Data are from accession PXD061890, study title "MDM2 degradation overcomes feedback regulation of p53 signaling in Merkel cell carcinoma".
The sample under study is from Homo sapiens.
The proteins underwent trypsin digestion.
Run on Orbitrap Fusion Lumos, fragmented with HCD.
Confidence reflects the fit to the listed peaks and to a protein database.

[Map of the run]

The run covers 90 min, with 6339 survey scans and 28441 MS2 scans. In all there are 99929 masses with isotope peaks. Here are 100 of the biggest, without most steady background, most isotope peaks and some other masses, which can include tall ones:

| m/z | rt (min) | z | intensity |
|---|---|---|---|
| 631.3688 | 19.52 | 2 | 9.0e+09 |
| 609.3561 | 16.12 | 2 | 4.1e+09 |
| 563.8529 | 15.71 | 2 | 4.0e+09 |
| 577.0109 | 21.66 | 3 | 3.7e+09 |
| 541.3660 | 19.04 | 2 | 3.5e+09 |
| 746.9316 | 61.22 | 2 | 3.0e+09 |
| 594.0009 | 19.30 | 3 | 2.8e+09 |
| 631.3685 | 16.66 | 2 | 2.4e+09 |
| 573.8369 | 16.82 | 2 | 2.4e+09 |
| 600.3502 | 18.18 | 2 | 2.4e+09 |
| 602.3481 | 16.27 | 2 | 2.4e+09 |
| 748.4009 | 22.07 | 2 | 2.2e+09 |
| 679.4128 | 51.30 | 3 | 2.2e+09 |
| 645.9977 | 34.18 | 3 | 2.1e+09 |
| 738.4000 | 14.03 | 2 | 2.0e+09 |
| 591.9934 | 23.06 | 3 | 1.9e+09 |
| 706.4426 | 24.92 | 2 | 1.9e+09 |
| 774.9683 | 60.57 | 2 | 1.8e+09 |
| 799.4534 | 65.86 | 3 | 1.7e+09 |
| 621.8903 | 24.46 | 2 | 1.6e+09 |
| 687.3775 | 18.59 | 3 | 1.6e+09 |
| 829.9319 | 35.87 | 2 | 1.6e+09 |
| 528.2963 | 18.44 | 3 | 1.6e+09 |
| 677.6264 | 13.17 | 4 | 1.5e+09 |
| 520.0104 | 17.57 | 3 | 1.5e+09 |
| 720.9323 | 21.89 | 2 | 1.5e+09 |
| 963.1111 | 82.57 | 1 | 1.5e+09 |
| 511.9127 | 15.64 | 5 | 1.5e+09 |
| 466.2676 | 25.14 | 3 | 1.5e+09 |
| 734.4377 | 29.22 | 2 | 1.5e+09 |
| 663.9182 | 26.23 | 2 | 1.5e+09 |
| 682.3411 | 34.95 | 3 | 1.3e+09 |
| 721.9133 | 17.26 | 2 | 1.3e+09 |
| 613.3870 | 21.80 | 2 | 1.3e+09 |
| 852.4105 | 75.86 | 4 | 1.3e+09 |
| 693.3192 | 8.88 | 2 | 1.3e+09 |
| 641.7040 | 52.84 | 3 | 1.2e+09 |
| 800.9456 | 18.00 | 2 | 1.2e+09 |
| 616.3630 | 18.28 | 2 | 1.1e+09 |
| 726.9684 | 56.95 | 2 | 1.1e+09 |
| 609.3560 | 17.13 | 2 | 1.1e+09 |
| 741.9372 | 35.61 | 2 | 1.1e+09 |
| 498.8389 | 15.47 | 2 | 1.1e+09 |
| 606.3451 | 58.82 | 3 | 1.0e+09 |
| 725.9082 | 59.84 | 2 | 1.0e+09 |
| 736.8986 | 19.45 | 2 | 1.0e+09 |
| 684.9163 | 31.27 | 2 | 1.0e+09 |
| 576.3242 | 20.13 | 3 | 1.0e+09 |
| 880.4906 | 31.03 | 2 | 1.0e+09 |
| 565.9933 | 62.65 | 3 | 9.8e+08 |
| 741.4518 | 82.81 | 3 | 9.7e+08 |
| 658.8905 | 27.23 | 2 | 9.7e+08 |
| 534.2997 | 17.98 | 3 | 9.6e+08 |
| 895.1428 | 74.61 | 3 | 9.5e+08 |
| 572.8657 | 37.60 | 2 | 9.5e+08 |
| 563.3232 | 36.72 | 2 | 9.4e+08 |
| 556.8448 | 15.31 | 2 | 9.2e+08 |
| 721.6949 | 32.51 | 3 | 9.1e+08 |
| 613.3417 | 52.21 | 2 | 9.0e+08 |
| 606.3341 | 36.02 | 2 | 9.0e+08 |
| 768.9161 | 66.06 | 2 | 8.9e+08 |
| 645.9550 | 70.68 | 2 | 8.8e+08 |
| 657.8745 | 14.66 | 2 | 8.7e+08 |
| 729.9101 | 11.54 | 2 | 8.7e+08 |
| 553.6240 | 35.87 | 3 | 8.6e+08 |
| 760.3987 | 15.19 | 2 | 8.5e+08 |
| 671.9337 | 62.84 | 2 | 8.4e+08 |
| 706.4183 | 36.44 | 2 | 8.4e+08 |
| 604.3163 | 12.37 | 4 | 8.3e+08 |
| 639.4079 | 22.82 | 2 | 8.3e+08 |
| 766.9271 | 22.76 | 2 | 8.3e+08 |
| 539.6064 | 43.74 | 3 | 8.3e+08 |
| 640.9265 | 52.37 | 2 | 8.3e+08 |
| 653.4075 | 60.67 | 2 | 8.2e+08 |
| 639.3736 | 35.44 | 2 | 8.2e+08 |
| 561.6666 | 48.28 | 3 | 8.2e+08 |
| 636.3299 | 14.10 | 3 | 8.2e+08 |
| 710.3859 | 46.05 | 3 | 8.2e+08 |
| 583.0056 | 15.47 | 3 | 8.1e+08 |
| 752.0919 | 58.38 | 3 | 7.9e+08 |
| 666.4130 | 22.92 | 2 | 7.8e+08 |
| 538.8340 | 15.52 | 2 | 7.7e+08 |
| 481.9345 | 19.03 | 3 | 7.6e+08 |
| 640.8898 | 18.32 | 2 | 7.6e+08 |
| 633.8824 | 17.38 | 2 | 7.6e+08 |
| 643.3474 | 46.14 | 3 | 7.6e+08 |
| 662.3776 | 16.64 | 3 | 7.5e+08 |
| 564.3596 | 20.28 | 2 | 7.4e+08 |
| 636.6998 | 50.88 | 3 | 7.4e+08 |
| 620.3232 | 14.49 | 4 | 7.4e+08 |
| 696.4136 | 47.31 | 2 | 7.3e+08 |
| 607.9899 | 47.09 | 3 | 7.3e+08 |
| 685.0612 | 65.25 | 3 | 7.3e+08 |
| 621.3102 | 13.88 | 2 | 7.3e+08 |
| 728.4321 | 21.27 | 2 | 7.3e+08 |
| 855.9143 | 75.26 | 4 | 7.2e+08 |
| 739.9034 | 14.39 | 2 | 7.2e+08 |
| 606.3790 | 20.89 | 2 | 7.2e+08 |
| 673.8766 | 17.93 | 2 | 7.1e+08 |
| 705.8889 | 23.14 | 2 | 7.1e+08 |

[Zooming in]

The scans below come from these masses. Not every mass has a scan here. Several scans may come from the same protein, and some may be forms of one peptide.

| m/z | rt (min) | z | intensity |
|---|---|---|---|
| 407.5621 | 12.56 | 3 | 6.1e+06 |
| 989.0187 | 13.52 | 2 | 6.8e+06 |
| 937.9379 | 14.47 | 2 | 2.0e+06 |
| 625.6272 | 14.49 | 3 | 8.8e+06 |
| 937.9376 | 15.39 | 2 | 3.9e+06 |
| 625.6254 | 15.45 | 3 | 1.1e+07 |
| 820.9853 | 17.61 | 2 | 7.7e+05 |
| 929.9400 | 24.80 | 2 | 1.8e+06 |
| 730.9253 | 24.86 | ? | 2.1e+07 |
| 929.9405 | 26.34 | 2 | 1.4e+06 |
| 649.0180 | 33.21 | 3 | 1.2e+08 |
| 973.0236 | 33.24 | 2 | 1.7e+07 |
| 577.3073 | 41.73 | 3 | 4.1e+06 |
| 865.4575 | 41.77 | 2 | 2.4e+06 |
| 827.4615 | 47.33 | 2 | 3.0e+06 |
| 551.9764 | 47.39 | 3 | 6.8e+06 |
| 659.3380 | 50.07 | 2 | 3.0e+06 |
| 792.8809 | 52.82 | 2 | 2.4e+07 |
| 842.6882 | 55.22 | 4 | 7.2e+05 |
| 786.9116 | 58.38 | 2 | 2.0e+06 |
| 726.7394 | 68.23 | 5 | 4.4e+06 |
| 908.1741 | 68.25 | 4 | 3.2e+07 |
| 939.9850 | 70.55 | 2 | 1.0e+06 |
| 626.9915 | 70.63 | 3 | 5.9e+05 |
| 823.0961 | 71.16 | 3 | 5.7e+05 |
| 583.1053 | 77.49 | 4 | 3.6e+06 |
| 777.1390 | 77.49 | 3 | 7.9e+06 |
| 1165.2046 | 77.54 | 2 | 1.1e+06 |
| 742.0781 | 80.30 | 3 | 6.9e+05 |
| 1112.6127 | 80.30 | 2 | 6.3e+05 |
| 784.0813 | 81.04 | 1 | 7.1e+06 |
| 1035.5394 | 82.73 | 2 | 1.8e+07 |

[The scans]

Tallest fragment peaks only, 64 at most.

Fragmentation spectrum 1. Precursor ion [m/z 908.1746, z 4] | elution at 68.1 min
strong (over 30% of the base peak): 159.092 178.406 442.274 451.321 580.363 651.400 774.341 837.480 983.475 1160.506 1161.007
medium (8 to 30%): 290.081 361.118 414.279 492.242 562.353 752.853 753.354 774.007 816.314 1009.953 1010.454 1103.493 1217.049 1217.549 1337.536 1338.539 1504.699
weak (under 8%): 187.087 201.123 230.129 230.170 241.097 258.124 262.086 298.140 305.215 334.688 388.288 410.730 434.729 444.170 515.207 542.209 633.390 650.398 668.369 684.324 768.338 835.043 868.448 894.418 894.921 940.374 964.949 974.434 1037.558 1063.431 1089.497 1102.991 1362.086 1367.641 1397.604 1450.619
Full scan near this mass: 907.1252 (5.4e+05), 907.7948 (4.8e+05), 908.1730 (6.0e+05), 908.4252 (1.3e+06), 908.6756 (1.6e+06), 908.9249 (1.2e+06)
Peak identities: y3 651.400 | b17^2+i 1161.007 | y2 580.363 | imm W 159.092 | b1 442.274 | y1 451.321 | b6 983.475 | b17^3+i 774.341 | y4 837.480 | b17^2 1160.506 | b6^2 492.242 | b15^2+i 1010.454 | int. C[Carbamidomethyl]EA 361.118 | b17^3 774.007 | int. C[Carbamidomethyl]E 290.081 | b15^2 1009.953 | b11 1504.699 | y2-H2O 562.353 | a1 414.279 | int. PWC[Carbamidomethyl]AWD 816.314 | b11^2+i 753.354 | b16^2+i 1103.493 | b18^2 1217.049 | b11^2 752.853 | b10 1367.641 | b14^2 974.434 | int. AW 258.124 | whole tag 305.215 | int. AW-CO 230.129 | b3^2 334.688 | b13^2+i 894.921 | b16^2 1102.991 | b5^2 434.729 | b10^2 684.324 | b5 868.448 | b3 668.369 | int. PEAED 542.209 | int. PEA 298.140 | y6 1037.558 | b13^2 894.418 | int. C[Carbamidomethyl]E-CO 262.086 | int. PWC[Carbamidomethyl]A 515.207 | y4-NH3^2 410.730 | int. PWC[Carbamidomethyl] 444.170 | y3-H2O 633.390
Best hit: [TMTpro]-HPEAEDPSAEHPWC[Carbamidomethyl]AWDIC[Carbamidomethyl]EAWAEK[TMTpro] (near certain)
From: Guanine nucleotide-binding protein-like 1 (GNL1, P36915)

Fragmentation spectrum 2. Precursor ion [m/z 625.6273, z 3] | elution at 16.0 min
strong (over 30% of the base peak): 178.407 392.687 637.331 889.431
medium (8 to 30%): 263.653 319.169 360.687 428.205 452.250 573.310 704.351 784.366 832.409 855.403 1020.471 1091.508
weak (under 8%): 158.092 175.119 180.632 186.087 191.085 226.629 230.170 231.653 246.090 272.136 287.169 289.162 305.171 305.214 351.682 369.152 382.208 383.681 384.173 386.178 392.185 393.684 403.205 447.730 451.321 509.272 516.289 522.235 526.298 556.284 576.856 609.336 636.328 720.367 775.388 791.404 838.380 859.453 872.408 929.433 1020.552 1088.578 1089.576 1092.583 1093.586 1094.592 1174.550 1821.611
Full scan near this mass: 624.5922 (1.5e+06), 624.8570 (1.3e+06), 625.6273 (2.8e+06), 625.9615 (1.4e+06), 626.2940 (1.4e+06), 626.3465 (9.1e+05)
Peak identities: y9 889.431 | b3 637.331 | y10 1020.471 | y5 573.310 | y6 704.351 | b1 452.250 | y8 832.409 | b5 855.403 | y11 1091.508 | b4 784.366 | int. GQ 186.087 | b2 509.272 | y7 775.388 | b5-CH4SO 791.404 | y3 403.205 | y3-NH3 386.178 | b4-CH4SO 720.367 | y1 175.119 | whole tag 305.214 | y9-NH3 872.408 | a3 609.336 | y4 516.289 | y5-NH3 556.284 | int. MGG 246.090 | y2 289.162 | y1-NH3 158.092 | y2-NH3 272.136 | y12-CH4SO 1174.550 | b5-NH3 838.380
Best hit: [TMTpro]-M[Oxidation]GQM[Oxidation]AMGGAMGINNR (near certain)
From: Non-POU domain-containing octamer-binding protein (NONO, Q15233)

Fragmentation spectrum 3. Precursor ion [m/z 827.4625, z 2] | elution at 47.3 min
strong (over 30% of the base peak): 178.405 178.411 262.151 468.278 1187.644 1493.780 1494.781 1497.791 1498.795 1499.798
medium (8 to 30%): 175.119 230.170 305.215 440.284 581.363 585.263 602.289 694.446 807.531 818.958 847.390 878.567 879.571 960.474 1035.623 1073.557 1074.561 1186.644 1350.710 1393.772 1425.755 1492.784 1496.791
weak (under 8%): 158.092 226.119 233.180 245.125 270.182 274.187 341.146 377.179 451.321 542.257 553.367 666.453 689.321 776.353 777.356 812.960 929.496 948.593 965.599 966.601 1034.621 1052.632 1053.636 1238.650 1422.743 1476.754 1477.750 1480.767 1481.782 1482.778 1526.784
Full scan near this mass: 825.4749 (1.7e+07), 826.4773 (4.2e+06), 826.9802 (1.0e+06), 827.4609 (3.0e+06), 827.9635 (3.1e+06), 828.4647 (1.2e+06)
Peak identities: y2 262.151 | b1 468.278 | b3 694.446 | b2 581.363 | y8 847.390 | y9 960.474 | b4 807.531 | y1 175.119 | a1 440.284 | y5 602.289 | y10 1073.557 | b5 878.567 | whole tag 305.215 | y5-NH3 585.263 | y11 1186.644 | b7-H2O+i 1035.623 | y7 776.353 | b7-H2O 1034.621 | int. PQD 341.146 | y6 689.321 | b6 965.599 | b7+i 1053.636 | b7 1052.632 | a2 553.367 | y2-NH3 245.125 | y3 377.179 | a3 666.453 | y1-NH3 158.092
Best hit: [TMTpro]-YLLLASSPQDSR (near certain)
From: TBC1 domain family member 17 (TBC1D17, Q9HA65)

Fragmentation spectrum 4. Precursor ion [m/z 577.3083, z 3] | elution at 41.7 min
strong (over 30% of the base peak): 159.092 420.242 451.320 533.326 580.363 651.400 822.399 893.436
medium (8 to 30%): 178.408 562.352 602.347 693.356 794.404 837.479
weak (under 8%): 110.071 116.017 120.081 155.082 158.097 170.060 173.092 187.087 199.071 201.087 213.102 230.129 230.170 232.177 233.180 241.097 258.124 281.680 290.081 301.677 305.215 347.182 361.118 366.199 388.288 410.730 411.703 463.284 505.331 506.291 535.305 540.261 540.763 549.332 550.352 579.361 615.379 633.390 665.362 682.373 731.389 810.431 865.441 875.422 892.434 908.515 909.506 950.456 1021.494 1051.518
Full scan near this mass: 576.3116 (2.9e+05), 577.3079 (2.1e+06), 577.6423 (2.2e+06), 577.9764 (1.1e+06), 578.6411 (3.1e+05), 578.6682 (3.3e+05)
Against scan 1, this peptide measures about 1899.77 Da lighter. The peaks in common include scan 1's y1, y2, y3 and y4.
Peak identities: imm W 159.092 | b5 893.436 | y2 580.363 | y3 651.400 | b4 822.399 | y1 451.320 | b2 533.326 | b1 420.242 | b3 693.356 | y4 837.479 | y2-H2O 562.352 | a4 794.404 | a5 865.441 | int. C[Carbamidomethyl]E 290.081 | whole tag 305.215 | int. AW-CO 230.129 | int. AW 258.124 | a3 665.362 | int. EA-CO 173.092 | y2-H2O^2 281.680 | a2 505.331 | y4-NH3^2 410.730 | int. EA 201.087 | y3-H2O 633.390 | int. C[Carbamidomethyl]EA 361.118 | y5 908.515 | b5-H2O 875.422
Best hit: [TMTpro]-DIC[Carbamidomethyl]EAWAEK[TMTpro] (near certain)
From: Guanine nucleotide-binding protein-like 1 (GNL1, P36915)

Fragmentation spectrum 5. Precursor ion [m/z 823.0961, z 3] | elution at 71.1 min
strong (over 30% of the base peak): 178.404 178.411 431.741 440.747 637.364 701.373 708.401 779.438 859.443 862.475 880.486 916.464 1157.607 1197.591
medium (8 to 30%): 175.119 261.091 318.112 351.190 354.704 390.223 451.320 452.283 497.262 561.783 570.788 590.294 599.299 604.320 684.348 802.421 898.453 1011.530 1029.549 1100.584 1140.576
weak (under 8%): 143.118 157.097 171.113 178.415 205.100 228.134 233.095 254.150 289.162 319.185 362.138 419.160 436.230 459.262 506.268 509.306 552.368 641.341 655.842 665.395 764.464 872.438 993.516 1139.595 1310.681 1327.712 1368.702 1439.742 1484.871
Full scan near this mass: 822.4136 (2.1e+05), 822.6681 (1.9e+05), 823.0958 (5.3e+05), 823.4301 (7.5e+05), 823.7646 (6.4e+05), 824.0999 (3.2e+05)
Peak identities: y9 916.464 | y6 701.373 | b6 880.486 | b5 779.438 | b9 1197.591 | y12 1157.607 | y8 859.443 | b3 637.364 | b6-H2O 862.475 | b4 708.401 | y10 1029.549 | y6-NH3 684.348 | b7 1011.530 | b8 1140.576 | int. MEG 318.112 | y9-H2O 898.453 | y7 802.421 | y6^2 351.190 | y5 604.320 | y1 175.119 | y12-NH3^2 570.788 | y11 1100.584 | b1 452.283 | int. ME 261.091 | b7-H2O 993.516 | y12-H2O 1139.595 | int. TME 362.138 | b10 1310.681 | y14 1327.712 | y10-H2O^2 506.268 | int. TMEG 419.160 | int. TM 233.095 | int. TM-CO 205.100 | b2 509.306 | y3 436.230 | int. GIG 228.134 | y2 289.162 | y14-NH3^2 655.842 | int. GI-CO 143.118 | int. GI 171.113
Best hit: [TMTpro]-FGQAATMEGIGAIGGTPPAFNR (near certain)
From: Non-POU domain-containing octamer-binding protein (NONO, Q15233)

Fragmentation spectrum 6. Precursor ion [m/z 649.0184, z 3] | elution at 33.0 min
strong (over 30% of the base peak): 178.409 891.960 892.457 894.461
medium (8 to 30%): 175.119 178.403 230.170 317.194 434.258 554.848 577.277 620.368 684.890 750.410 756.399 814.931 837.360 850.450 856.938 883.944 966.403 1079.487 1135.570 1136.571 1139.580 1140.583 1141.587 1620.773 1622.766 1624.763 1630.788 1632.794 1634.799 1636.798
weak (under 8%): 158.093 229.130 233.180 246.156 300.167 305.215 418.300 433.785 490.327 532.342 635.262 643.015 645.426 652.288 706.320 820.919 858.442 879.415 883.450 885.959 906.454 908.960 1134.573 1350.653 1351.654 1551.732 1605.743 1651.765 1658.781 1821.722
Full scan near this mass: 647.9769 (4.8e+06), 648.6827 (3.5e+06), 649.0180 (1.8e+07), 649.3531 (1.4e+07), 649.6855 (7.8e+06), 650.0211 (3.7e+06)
Peak identities: y1 175.119 | b6^2 684.890 | y3 317.194 | y7 837.360 | y5 577.277 | b8^2 814.931 | b4^2 554.848 | y8 966.403 | y9 1079.487 | b7^2 750.410 | y10^2 756.399 | b9^2 850.450 | b1 434.258 | b5^2 620.368 | y1-NH3 158.093 | whole tag 305.215 | b3^2 490.327 | y6 706.320 | b2^2 433.785 | precursor-H2O^3 643.015 | y2-NH3 229.130 | y2 246.156 | y3-NH3 300.167
Best hit: [TMTpro]-EK[TMTpro]LEMEMEAAR (near certain)
From: Non-POU domain-containing octamer-binding protein (NONO, Q15233)

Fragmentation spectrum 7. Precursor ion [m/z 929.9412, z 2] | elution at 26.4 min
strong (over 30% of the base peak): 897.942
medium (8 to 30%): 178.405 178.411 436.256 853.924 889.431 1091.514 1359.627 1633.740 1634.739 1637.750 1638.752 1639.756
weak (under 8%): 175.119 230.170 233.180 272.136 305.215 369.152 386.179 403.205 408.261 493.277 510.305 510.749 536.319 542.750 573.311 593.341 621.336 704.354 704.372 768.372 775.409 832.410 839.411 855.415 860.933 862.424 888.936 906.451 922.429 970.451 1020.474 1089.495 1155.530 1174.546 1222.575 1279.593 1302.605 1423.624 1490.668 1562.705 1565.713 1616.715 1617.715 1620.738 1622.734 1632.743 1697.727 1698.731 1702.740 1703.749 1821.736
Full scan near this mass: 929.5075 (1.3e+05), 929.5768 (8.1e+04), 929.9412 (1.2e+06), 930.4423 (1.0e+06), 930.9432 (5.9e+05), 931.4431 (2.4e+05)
Compared with scan 2, this peptide measures about 15.99 Da lighter. Shared peaks include scan 2's y1, y3, y5, y6, y8, y9, y10 and y11. Moved by the same mass: that scan's b1 to 436.256, b2 to 493.277, b3 to 621.336, b4 to 768.372, b5 to 839.411.
Peak identities: precursor-CH4SO^2 897.942 | y9 889.431 | y14-CH4SO 1359.627 | b1 436.256 | y11 1091.514 | y12-CH4SO 1174.546 | y10 1020.474 | a3 593.341 | b3 621.336 | whole tag 305.215 | y1 175.119 | a1 408.261 | b5-CH4SO 775.409 | b6-CH4SO 906.451 | b2 493.277 | y5 573.311 | y3-NH3 386.179 | y13-CH4SO 1302.605 | y8 832.410 | b11-CH4SO 1279.593 | b5 839.411 | b4-CH4SO 704.372 | b10-CH4SO 1222.575 | y14 1423.624 | b9 1155.530 | y6 704.354 | y2-NH3 272.136 | y3 403.205 | b6 970.451 | b4 768.372
Best hit: [TMTpro]-MGQM[Oxidation]AMGGAMGINNR (near certain)
From: Non-POU domain-containing octamer-binding protein (NONO, Q15233)

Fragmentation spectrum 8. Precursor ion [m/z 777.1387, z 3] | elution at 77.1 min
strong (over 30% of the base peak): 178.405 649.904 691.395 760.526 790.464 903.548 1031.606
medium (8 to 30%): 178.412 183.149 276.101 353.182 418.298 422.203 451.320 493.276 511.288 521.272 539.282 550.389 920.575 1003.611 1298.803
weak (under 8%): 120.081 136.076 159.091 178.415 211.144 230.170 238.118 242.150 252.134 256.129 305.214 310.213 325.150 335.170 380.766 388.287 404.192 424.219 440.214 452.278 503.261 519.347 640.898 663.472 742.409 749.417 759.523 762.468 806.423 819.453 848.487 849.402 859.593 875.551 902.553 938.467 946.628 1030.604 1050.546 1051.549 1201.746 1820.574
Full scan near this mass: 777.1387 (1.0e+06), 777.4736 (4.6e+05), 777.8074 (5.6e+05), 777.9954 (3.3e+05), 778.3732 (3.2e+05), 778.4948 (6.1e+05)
Peak identities: y4 760.526 | b7 1031.606 | y10^2 649.904 | b5 790.464 | b6 903.548 | b4 691.395 | y2 550.389 | y1 451.320 | b1 418.298 | int. PI-CO 183.149 | a7 1003.611 | int. PPGT 353.182 | int. PPGTSV 539.282 | y10 1298.803 | int. PPGTS 440.214 | y4^2 380.766 | whole tag 305.214 | b2 519.347 | y3 663.472 | int. PI 211.144 | y10-H2O^2 640.898 | y9 1201.746 | y5 859.593 | int. PPG 252.134 | int. LQ 242.150 | y6 946.628 | a6 875.551 | a5 762.468 | int. PGT 256.129 | int. VPI 310.213 | int. PGT-H2O 238.118
Best hit: [TMTpro]-LTGDVLQPPGTSVPIVK[TMTpro] (near certain)
From: Sex comb on midleg-like protein 2 (SCML2, Q9UQR0)

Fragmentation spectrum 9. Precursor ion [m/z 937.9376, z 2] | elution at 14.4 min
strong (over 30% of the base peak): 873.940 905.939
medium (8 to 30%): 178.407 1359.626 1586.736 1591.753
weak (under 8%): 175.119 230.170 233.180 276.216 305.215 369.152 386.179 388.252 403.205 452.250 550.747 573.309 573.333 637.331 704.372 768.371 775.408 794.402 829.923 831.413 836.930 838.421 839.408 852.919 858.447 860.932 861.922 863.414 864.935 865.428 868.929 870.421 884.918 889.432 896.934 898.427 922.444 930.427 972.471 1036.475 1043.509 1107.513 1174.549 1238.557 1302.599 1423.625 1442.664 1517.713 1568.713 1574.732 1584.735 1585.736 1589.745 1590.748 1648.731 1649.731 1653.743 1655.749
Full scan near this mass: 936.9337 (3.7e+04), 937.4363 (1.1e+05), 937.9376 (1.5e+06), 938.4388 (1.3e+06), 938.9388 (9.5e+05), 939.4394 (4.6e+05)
Same neutral mass as scan 2, at another charge, but 2 min earlier. A modification may sit on another residue here, which would move the fragments between the two sites. The peaks in common include that scan's b1, b3, y1, y3, y5 and y9.
Peak identities: precursor-CH4SO^2 905.939 | y14-CH4SO 1359.626 | y11-CH4SO 1043.509 | y12-CH4SO 1174.549 | y9 889.432 | y10-CH4SO 972.471 | b5-CH4SO 775.408 | b1 452.250 | y11 1107.513 | b3 637.331 | b4-CH4SO 704.372 | y3-NH3 386.179 | b5 839.408 | b4 768.371 | y1 175.119 | b3-CH4SO 573.333 | whole tag 305.215 | y14 1423.625 | y3 403.205 | y5 573.309 | y13-CH4SO 1302.599 | b6-CH4SO 922.444 | y10 1036.475 | b13-H2O 1568.713
Best hit: [TMTpro]-M[Oxidation]GQMAM[Oxidation]GGAMGINNR (very likely)
From: Non-POU domain-containing octamer-binding protein (NONO, Q15233)

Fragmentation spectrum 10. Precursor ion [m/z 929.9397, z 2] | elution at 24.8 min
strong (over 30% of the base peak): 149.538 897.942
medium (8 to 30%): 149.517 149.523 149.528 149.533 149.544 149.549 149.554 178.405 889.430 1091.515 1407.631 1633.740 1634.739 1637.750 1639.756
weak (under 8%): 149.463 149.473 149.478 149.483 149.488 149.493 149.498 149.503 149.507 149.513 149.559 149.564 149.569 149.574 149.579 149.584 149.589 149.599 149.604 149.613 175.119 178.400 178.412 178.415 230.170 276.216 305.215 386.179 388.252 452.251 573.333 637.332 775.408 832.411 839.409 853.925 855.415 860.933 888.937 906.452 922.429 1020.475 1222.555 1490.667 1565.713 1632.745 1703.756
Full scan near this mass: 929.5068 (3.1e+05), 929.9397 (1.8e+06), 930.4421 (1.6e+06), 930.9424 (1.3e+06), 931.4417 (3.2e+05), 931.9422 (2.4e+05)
The same precursor as scan 7, but 2 min earlier. A modification may sit on another residue here, which would move the fragments between the two sites. Shared peaks include that scan's b5, y1, y8, y9, y10 and y11.
Peak identities: precursor-CH4SO^2 897.942 | y9 889.430 | y14 1407.631 | y11 1091.515 | y12 1222.555 | y10 1020.475 | b5-CH4SO 775.408 | y1 175.119 | whole tag 305.215 | b6-CH4SO 906.452 | b1 452.251 | b3-CH4SO 573.333 | b3 637.332 | y8 832.411 | y3-NH3 386.179 | b5 839.409
Best hit: [TMTpro]-M[Oxidation]GQMAMGGAMGINNR (very likely)
From: Non-POU domain-containing octamer-binding protein (NONO, Q15233)

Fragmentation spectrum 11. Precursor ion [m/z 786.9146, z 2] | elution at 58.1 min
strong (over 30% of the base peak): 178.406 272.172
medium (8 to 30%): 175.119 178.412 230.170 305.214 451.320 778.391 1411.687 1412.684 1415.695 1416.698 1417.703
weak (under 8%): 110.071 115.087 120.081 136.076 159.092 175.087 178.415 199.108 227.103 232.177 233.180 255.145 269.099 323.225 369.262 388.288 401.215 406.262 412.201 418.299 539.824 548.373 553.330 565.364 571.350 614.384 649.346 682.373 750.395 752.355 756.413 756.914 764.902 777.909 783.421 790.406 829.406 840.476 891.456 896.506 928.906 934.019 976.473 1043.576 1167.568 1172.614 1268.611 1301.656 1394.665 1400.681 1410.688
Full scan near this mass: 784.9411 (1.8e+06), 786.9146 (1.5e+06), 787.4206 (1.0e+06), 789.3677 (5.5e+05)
Peak identities: y2 272.172 | y1 175.119 | whole tag 305.214 | y2-NH3 255.145 | b4 783.421 | imm F 120.081 | y9 1167.568 | b5 896.506 | y7 891.456 | b7 1172.614 | b8 1301.656 | y3 401.215 | b3 682.373 | b1 406.262 | precursor-H2O^2 777.909 | b6 1043.576 | b2 553.330 | y6 790.406
Best hit: [TMTpro]-TFETIFEEPR (near certain)
From: Proline-rich protein 14 (PRR14, Q9BWN1)

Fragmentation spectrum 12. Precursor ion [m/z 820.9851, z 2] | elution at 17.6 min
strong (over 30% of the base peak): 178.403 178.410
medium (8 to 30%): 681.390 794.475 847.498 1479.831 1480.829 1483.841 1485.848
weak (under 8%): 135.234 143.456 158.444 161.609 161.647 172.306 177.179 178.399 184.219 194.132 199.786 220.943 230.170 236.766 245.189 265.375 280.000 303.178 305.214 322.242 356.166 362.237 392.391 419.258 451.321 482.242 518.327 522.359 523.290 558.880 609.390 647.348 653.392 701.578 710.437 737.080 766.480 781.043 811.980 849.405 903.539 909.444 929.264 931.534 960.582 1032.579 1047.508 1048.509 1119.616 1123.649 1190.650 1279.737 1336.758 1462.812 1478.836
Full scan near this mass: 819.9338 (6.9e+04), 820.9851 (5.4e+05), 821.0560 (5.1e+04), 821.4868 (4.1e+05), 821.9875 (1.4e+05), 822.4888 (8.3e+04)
Peak identities: b5 794.475 | b4 681.390 | y5 847.498 | y4 710.437 | b6 931.534 | b3 518.327 | y3 609.390 | precursor-H2O^2 811.980 | y1 451.321 | y6 960.582 | whole tag 305.214 | b7 1032.579 | b2 419.258 | a6 903.539 | y7 1123.649 | y2 522.359 | b9 1190.650 | a4 653.392 | b8 1119.616 | a5 766.480 | y9 1279.737 | b1 362.237
Best hit: [TMTpro]-GGVYLHTSAK[TMTpro] (near certain)
From: TBC1 domain family member 17 (TBC1D17, Q9HA65)

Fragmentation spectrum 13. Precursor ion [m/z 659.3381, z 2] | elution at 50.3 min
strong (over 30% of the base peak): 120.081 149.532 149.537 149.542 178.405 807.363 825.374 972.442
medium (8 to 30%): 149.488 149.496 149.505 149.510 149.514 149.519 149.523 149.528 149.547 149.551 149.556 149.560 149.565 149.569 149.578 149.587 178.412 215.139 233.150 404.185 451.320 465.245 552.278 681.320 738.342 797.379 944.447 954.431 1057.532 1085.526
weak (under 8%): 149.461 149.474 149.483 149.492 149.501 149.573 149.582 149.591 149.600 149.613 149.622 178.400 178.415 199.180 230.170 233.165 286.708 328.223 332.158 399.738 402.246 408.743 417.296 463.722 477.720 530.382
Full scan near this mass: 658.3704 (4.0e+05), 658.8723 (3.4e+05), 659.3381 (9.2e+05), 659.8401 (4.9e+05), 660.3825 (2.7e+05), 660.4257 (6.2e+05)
Peak identities: b6 972.442 | b5 825.374 | imm F 120.081 | b5-H2O 807.363 | b7 1085.526 | a6 944.447 | b6-H2O 954.431 | b1 465.245 | b4 738.342 | y2-H2O 215.139 | b3 681.320 | b2 552.278 | a5 797.379 | a7 1057.532 | y2 233.150 | y3-H2O 328.223
Best hit: [TMTpro]-C[Carbamidomethyl]SEGSFLLT (near certain)
From: Non-POU domain-containing octamer-binding protein (NONO, Q15233)

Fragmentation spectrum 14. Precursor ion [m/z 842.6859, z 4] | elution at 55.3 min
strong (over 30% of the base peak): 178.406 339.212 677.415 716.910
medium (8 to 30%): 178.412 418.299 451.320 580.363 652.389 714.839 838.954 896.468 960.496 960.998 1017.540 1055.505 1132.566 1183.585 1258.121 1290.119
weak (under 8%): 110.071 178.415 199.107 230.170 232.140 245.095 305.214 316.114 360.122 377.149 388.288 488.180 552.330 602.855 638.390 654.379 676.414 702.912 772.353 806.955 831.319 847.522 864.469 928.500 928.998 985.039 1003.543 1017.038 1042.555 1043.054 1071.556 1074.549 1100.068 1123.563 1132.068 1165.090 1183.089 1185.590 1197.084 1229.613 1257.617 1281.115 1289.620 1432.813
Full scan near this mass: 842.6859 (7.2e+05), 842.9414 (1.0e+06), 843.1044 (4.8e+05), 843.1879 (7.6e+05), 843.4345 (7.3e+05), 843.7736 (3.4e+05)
Peak identities: y3 677.415 | b10^2 716.910 | y3^2 339.212 | y1 451.320 | b14^2+i 960.998 | b13^2 896.468 | y2 580.363 | b14^2 960.496 | b12^2 838.954 | b9^2 652.389 | b15^2+i 1017.540 | whole tag 305.214 | b16^2 1074.549 | b10 1432.813 | b8^2 602.855 | int. PM[Oxidation]DQ 488.180 | y5 847.522 | int. PM[Oxidation]D 360.122 | b15^2 1017.038 | b7^2 552.330 | b20-NH3^2 1281.115 | b17-NH3^2 1123.563 | b20^2 1289.620 | b17^2 1132.068 | int. EEG 316.114 | int. PM[Oxidation] 245.095 | b3 654.379
Best hit: [TMTpro]-TTFPRPVTVEPM[Oxidation]DQLDDEEGLPEK[TMTpro] (very likely)
From: Non-POU domain-containing octamer-binding protein (NONO, Q15233)

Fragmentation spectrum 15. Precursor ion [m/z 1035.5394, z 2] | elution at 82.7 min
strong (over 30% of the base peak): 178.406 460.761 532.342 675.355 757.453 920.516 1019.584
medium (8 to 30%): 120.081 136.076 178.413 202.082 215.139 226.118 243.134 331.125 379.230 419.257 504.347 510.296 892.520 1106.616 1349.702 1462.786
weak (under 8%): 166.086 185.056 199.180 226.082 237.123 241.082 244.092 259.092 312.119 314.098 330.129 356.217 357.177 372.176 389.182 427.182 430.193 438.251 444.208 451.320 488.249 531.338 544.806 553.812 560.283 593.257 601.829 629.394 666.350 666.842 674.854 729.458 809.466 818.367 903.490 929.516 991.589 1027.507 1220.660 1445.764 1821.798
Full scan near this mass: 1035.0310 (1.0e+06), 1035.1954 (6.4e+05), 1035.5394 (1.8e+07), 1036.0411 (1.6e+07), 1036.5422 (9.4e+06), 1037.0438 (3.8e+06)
Peak identities: b6 1019.584 | b2 532.342 | b4 757.453 | b5 920.516 | b1 419.257 | b9 1349.702 | int. SNE 331.125 | imm Y 136.076 | b7 1106.616 | a5 892.520 | int. EL 243.134 | b10 1462.786 | a2 504.347 | int. EL-CO 215.139 | int. PQ 226.118 | int. SN 202.082 | imm F 120.081 | a6 991.589 | b8 1220.660 | y1 166.086 | int. SNEL 444.208 | int. NE 244.092 | int. LEE 372.176 | int. VSNE 430.193 | a4 729.458 | int. EE-H2O 241.082 | y2 237.123 | int. PQYV 488.249 | int. EE 259.092 | int. EEA-H2O 312.119 | int. NE-H2O 226.082 | b3 629.394 | b10-NH3 1445.764 | b5-NH3 903.490 | int. EEA 330.129 | int. ELL 356.217 | int. NEL 357.177 | int. PQY 389.182
Best hit: [TMTpro]-NLPQYVSNELLEEAF (near certain)
From: Non-POU domain-containing octamer-binding protein (NONO, Q15233)

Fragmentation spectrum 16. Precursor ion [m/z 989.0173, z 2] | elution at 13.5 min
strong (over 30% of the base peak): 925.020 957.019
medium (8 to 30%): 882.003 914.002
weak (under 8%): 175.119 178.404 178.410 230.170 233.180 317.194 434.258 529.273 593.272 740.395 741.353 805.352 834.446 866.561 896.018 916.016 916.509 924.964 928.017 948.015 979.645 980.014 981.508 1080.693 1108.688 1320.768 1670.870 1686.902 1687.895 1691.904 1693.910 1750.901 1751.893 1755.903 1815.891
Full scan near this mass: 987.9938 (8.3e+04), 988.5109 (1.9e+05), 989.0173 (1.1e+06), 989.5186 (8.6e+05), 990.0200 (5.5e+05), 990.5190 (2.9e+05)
Compared with scan 6, the neutral mass is about 31.99 Da heavier. Recurring here: scan 6's b1, y1 and y3.
Peak identities: precursor-CH4SO^2 957.019 | y1 175.119 | y3 317.194 | b4 1108.688 | y5-CH4SO 529.273 | precursor-H2O^2 980.014 | b1 434.258 | b2 866.561 | b3 979.645 | y7-CH4SO 805.352 | a4 1080.693 | b6-CH4SO 1320.768 | y5 593.272
Best hit: [TMTpro]-EK[TMTpro]LEM[Oxidation]EM[Oxidation]EAAR (very likely)
From: Non-POU domain-containing octamer-binding protein (NONO, Q15233)

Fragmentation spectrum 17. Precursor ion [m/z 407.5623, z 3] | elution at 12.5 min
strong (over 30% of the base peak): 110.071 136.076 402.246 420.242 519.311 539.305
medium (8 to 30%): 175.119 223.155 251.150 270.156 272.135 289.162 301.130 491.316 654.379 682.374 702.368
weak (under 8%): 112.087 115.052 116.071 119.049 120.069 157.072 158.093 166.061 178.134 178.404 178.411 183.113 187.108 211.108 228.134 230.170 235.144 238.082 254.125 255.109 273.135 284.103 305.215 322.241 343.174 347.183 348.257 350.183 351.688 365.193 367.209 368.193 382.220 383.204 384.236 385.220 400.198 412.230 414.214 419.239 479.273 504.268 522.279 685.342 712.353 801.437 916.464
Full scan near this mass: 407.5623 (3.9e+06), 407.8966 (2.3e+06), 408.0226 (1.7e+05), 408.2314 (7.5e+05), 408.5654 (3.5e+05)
Peak identities: b1 420.242 | imm H 110.071 | imm Y 136.076 | y3 402.246 | y4 539.305 | b2 519.311 | y1 175.119 | y4^2 270.156 | y5 702.368 | b3 682.374 | y2 289.162 | int. HL 251.150 | a2 491.316 | y2-NH3 272.135 | int. HL-CO 223.155 | int. YH 301.130 | a3 654.379 | y6 801.437 | y4-NH3 522.279 | y3-NH3 385.220 | y1-NH3 158.093 | whole tag 305.215 | int. YHL 414.214 | int. YH-CO 273.135 | y5^2 351.688 | int. LN 228.134 | int. VYH 400.198 | int. HLN 365.193 | y5-NH3 685.342 | imm R-NH3 112.087 | y5-NH3^2 343.174 | y3-H2O 384.236
Best hit: [TMTpro]-DVYHLNR (near certain)
From: Vascular endothelial zinc finger 1 (VEZF1, Q14119) (or a close relative)

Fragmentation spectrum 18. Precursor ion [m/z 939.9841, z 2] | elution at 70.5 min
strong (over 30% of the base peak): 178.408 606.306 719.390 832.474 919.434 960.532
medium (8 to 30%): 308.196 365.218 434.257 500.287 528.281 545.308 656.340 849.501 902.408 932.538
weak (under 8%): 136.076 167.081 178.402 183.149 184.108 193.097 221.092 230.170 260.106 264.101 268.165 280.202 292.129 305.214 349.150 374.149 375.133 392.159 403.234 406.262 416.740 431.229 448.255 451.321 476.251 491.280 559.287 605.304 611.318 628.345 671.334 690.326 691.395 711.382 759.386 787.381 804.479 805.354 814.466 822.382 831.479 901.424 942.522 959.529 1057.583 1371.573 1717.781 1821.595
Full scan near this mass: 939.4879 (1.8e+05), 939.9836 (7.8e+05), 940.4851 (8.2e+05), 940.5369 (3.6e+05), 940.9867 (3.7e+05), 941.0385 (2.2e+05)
Peak identities: b6 960.532 | y8 919.434 | b5 832.474 | b4 719.390 | b3 606.306 | int. PPLGYQ 656.340 | y8-NH3 902.408 | a6 932.538 | int. PPLG 365.218 | int. PPLGY 528.281 | int. PPL 308.196 | b1 434.257 | a5 804.479 | y7 822.382 | y2 264.101 | y3-H2O 374.149 | int. PLGYQ 559.287 | imm Y 136.076 | int. GY-CO 193.097 | int. GYQ 349.150 | int. YQ 292.129 | a4 691.395 | int. PLG 268.165 | whole tag 305.214 | b6-H2O 942.522 | y3 392.159 | int. PLGY 431.229 | y3-NH3 375.133 | y7-NH3 805.354 | int. GY 221.092 | int. QM 260.106 | b7 1057.583 | b5-H2O 814.466 | int. PLGYQM 690.326 | a1 406.262 | b2 491.280
Best hit: [TMTpro]-EGDLLQPPLGYQMN (near certain)
From: Sex comb on midleg-like protein 2 (SCML2, Q9UQR0)

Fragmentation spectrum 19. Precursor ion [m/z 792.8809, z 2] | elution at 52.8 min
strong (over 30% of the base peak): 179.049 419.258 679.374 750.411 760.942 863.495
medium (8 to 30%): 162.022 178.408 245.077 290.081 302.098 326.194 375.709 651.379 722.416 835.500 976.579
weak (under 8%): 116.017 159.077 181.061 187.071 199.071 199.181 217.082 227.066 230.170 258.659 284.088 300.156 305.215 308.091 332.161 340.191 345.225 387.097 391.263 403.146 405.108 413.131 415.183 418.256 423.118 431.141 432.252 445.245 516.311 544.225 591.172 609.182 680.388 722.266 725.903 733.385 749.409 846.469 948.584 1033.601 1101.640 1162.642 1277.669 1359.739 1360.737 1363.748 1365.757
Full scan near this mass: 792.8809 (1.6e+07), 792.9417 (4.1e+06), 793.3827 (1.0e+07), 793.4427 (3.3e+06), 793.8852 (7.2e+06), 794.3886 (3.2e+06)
Peak identities: b4 750.411 | b5 863.495 | b1 419.258 | y1 179.049 | b3 679.374 | y2-H2O 290.081 | b6 976.579 | int. ED 245.077 | int. GED 302.098 | a3 651.379 | a5 835.500 | a4 722.416 | int. GEDE 431.141 | b2 516.311 | y3 423.118 | y3-H2O 405.108 | int. LGED 415.183 | b7 1033.601 | y2 308.091 | int. PYA 332.161 | a1 391.263 | int. GE 187.071 | b9 1277.669 | y5-H2O 591.172 | int. ED-CO 217.082 | b8 1162.642 | int. GED-H2O 284.088 | int. ED-H2O 227.066 | y6 722.266 | int. PYAL 445.245 | int. GE-CO 159.077 | whole tag 305.215 | y5 609.182 | a6 948.584 | b5-NH3 846.469 | int. LGE 300.156 | b4-NH3 733.385
Best hit: [TMTpro]-NPYALLGEDEC[Carbamidomethyl] (near certain)
From: Guanine nucleotide-binding protein-like 1 (GNL1, P36915)

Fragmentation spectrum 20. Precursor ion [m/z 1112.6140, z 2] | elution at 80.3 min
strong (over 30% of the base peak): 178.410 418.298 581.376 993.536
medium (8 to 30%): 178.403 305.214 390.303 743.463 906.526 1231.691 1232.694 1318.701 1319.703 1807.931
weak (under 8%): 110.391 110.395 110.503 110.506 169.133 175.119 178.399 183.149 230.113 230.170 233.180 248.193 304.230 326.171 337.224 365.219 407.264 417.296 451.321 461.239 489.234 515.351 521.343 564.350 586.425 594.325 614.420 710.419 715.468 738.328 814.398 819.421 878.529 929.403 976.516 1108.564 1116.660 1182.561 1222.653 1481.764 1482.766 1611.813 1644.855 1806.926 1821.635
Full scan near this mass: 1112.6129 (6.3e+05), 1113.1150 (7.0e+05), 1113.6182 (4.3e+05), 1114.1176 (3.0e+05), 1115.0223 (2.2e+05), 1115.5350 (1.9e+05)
Peak identities: y9 993.536 | b1 418.298 | y5 581.376 | a1 390.303 | whole tag 305.214 | y12+i 1319.703 | b4 743.463 | b8+i 1232.694 | b8 1231.691 | b5 906.526 | y12 1318.701 | b3 614.420 | int. PVE 326.171 | y5-NH3 564.350 | y6 710.419 | int. PVEY 489.234 | y1 175.119 | a3 586.425 | y16 1806.926 | a5 878.529 | y9-NH3 976.516 | y10 1108.564 | b2 515.351 | y13 1481.764 | int. PPIV 407.264 | b7 1116.660 | a4 715.468
Best hit: [TMTpro]-LPVEYPLDPGEEPPIVR (near certain)
From: FERM domain-containing protein 4A (FRMD4A, Q9P2Q2)

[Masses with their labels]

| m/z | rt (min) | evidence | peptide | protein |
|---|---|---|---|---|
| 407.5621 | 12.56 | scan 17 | [TMTpro]-DVYHLNR | VEZF1 (or a close relative) |
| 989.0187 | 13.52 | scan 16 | [TMTpro]-EK[TMTpro]LEM[Oxidation]EM[Oxidation]EAAR | NONO |
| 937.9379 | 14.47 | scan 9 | [TMTpro]-M[Oxidation]GQMAM[Oxidation]GGAMGINNR | NONO |
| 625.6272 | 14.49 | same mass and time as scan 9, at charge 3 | [TMTpro]-M[Oxidation]GQMAM[Oxidation]GGAMGINNR | NONO |
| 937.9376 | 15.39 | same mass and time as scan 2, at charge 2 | [TMTpro]-M[Oxidation]GQM[Oxidation]AMGGAMGINNR | NONO |
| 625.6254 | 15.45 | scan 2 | [TMTpro]-M[Oxidation]GQM[Oxidation]AMGGAMGINNR | NONO |
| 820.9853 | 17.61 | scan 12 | [TMTpro]-GGVYLHTSAK[TMTpro] | TBC1D17 |
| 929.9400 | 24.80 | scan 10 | [TMTpro]-M[Oxidation]GQMAMGGAMGINNR | NONO |
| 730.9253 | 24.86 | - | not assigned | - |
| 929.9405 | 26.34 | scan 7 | [TMTpro]-MGQM[Oxidation]AMGGAMGINNR | NONO |
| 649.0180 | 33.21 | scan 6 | [TMTpro]-EK[TMTpro]LEMEMEAAR | NONO |
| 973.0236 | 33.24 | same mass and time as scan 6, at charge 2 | [TMTpro]-EK[TMTpro]LEMEMEAAR | NONO |
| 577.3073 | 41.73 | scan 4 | [TMTpro]-DIC[Carbamidomethyl]EAWAEK[TMTpro] | GNL1 |
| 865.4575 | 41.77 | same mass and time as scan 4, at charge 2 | [TMTpro]-DIC[Carbamidomethyl]EAWAEK[TMTpro] | GNL1 |
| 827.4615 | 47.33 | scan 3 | [TMTpro]-YLLLASSPQDSR | TBC1D17 |
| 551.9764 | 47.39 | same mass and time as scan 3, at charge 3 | [TMTpro]-YLLLASSPQDSR | TBC1D17 |
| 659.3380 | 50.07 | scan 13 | [TMTpro]-C[Carbamidomethyl]SEGSFLLT | NONO |
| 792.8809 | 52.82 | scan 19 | [TMTpro]-NPYALLGEDEC[Carbamidomethyl] | GNL1 |
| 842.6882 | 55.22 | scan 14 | [TMTpro]-TTFPRPVTVEPM[Oxidation]DQLDDEEGLPEK[TMTpro] | NONO |
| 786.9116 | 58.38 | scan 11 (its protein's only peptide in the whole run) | [TMTpro]-TFETIFEEPR | PRR14 (rests on one peptide) |
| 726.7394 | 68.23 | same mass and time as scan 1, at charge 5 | [TMTpro]-HPEAEDPSAEHPWC[Carbamidomethyl]AWDIC[Carbamidomethyl]EAWAEK[TMTpro] | GNL1 |
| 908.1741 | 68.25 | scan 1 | [TMTpro]-HPEAEDPSAEHPWC[Carbamidomethyl]AWDIC[Carbamidomethyl]EAWAEK[TMTpro] | GNL1 |
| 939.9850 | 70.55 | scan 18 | [TMTpro]-EGDLLQPPLGYQMN | SCML2 |
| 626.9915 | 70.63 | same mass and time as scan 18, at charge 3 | [TMTpro]-EGDLLQPPLGYQMN | SCML2 |
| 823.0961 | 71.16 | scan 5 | [TMTpro]-FGQAATMEGIGAIGGTPPAFNR | NONO |
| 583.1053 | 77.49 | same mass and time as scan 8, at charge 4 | [TMTpro]-LTGDVLQPPGTSVPIVK[TMTpro] | SCML2 |
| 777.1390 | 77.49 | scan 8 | [TMTpro]-LTGDVLQPPGTSVPIVK[TMTpro] | SCML2 |
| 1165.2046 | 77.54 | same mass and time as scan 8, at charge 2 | [TMTpro]-LTGDVLQPPGTSVPIVK[TMTpro] | SCML2 |
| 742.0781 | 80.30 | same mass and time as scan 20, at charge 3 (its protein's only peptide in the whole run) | [TMTpro]-LPVEYPLDPGEEPPIVR | FRMD4A (rests on one peptide) |
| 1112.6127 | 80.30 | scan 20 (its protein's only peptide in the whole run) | [TMTpro]-LPVEYPLDPGEEPPIVR | FRMD4A (rests on one peptide) |
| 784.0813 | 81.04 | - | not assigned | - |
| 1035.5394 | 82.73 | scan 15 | [TMTpro]-NLPQYVSNELLEEAF | NONO |

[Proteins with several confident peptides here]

- Scans 1, 4 and 19: 3 peptides of Guanine nucleotide-binding protein-like 1 (GNL1, P36915). These scans cover residues 461-485 and 597-607 of its 607 residues.
- Scans 2, 5, 6, 7, 9, 10, 13, 14, 15 and 16: 6 peptides of Non-POU domain-containing octamer-binding protein (NONO, Q15233). These scans cover residues 154-168, 208-239, 294-304, 384-398 and 435-456 of its 471 residues.
- Scans 3 and 12: 2 peptides of TBC1 domain family member 17 (TBC1D17, Q9HA65). These scans cover residues 13-22 and 171-182 of its 648 residues.
- Scans 8 and 18: 2 peptides of Sex comb on midleg-like protein 2 (SCML2, Q9UQR0). These scans cover residues 124-137 and 232-248 of its 700 residues.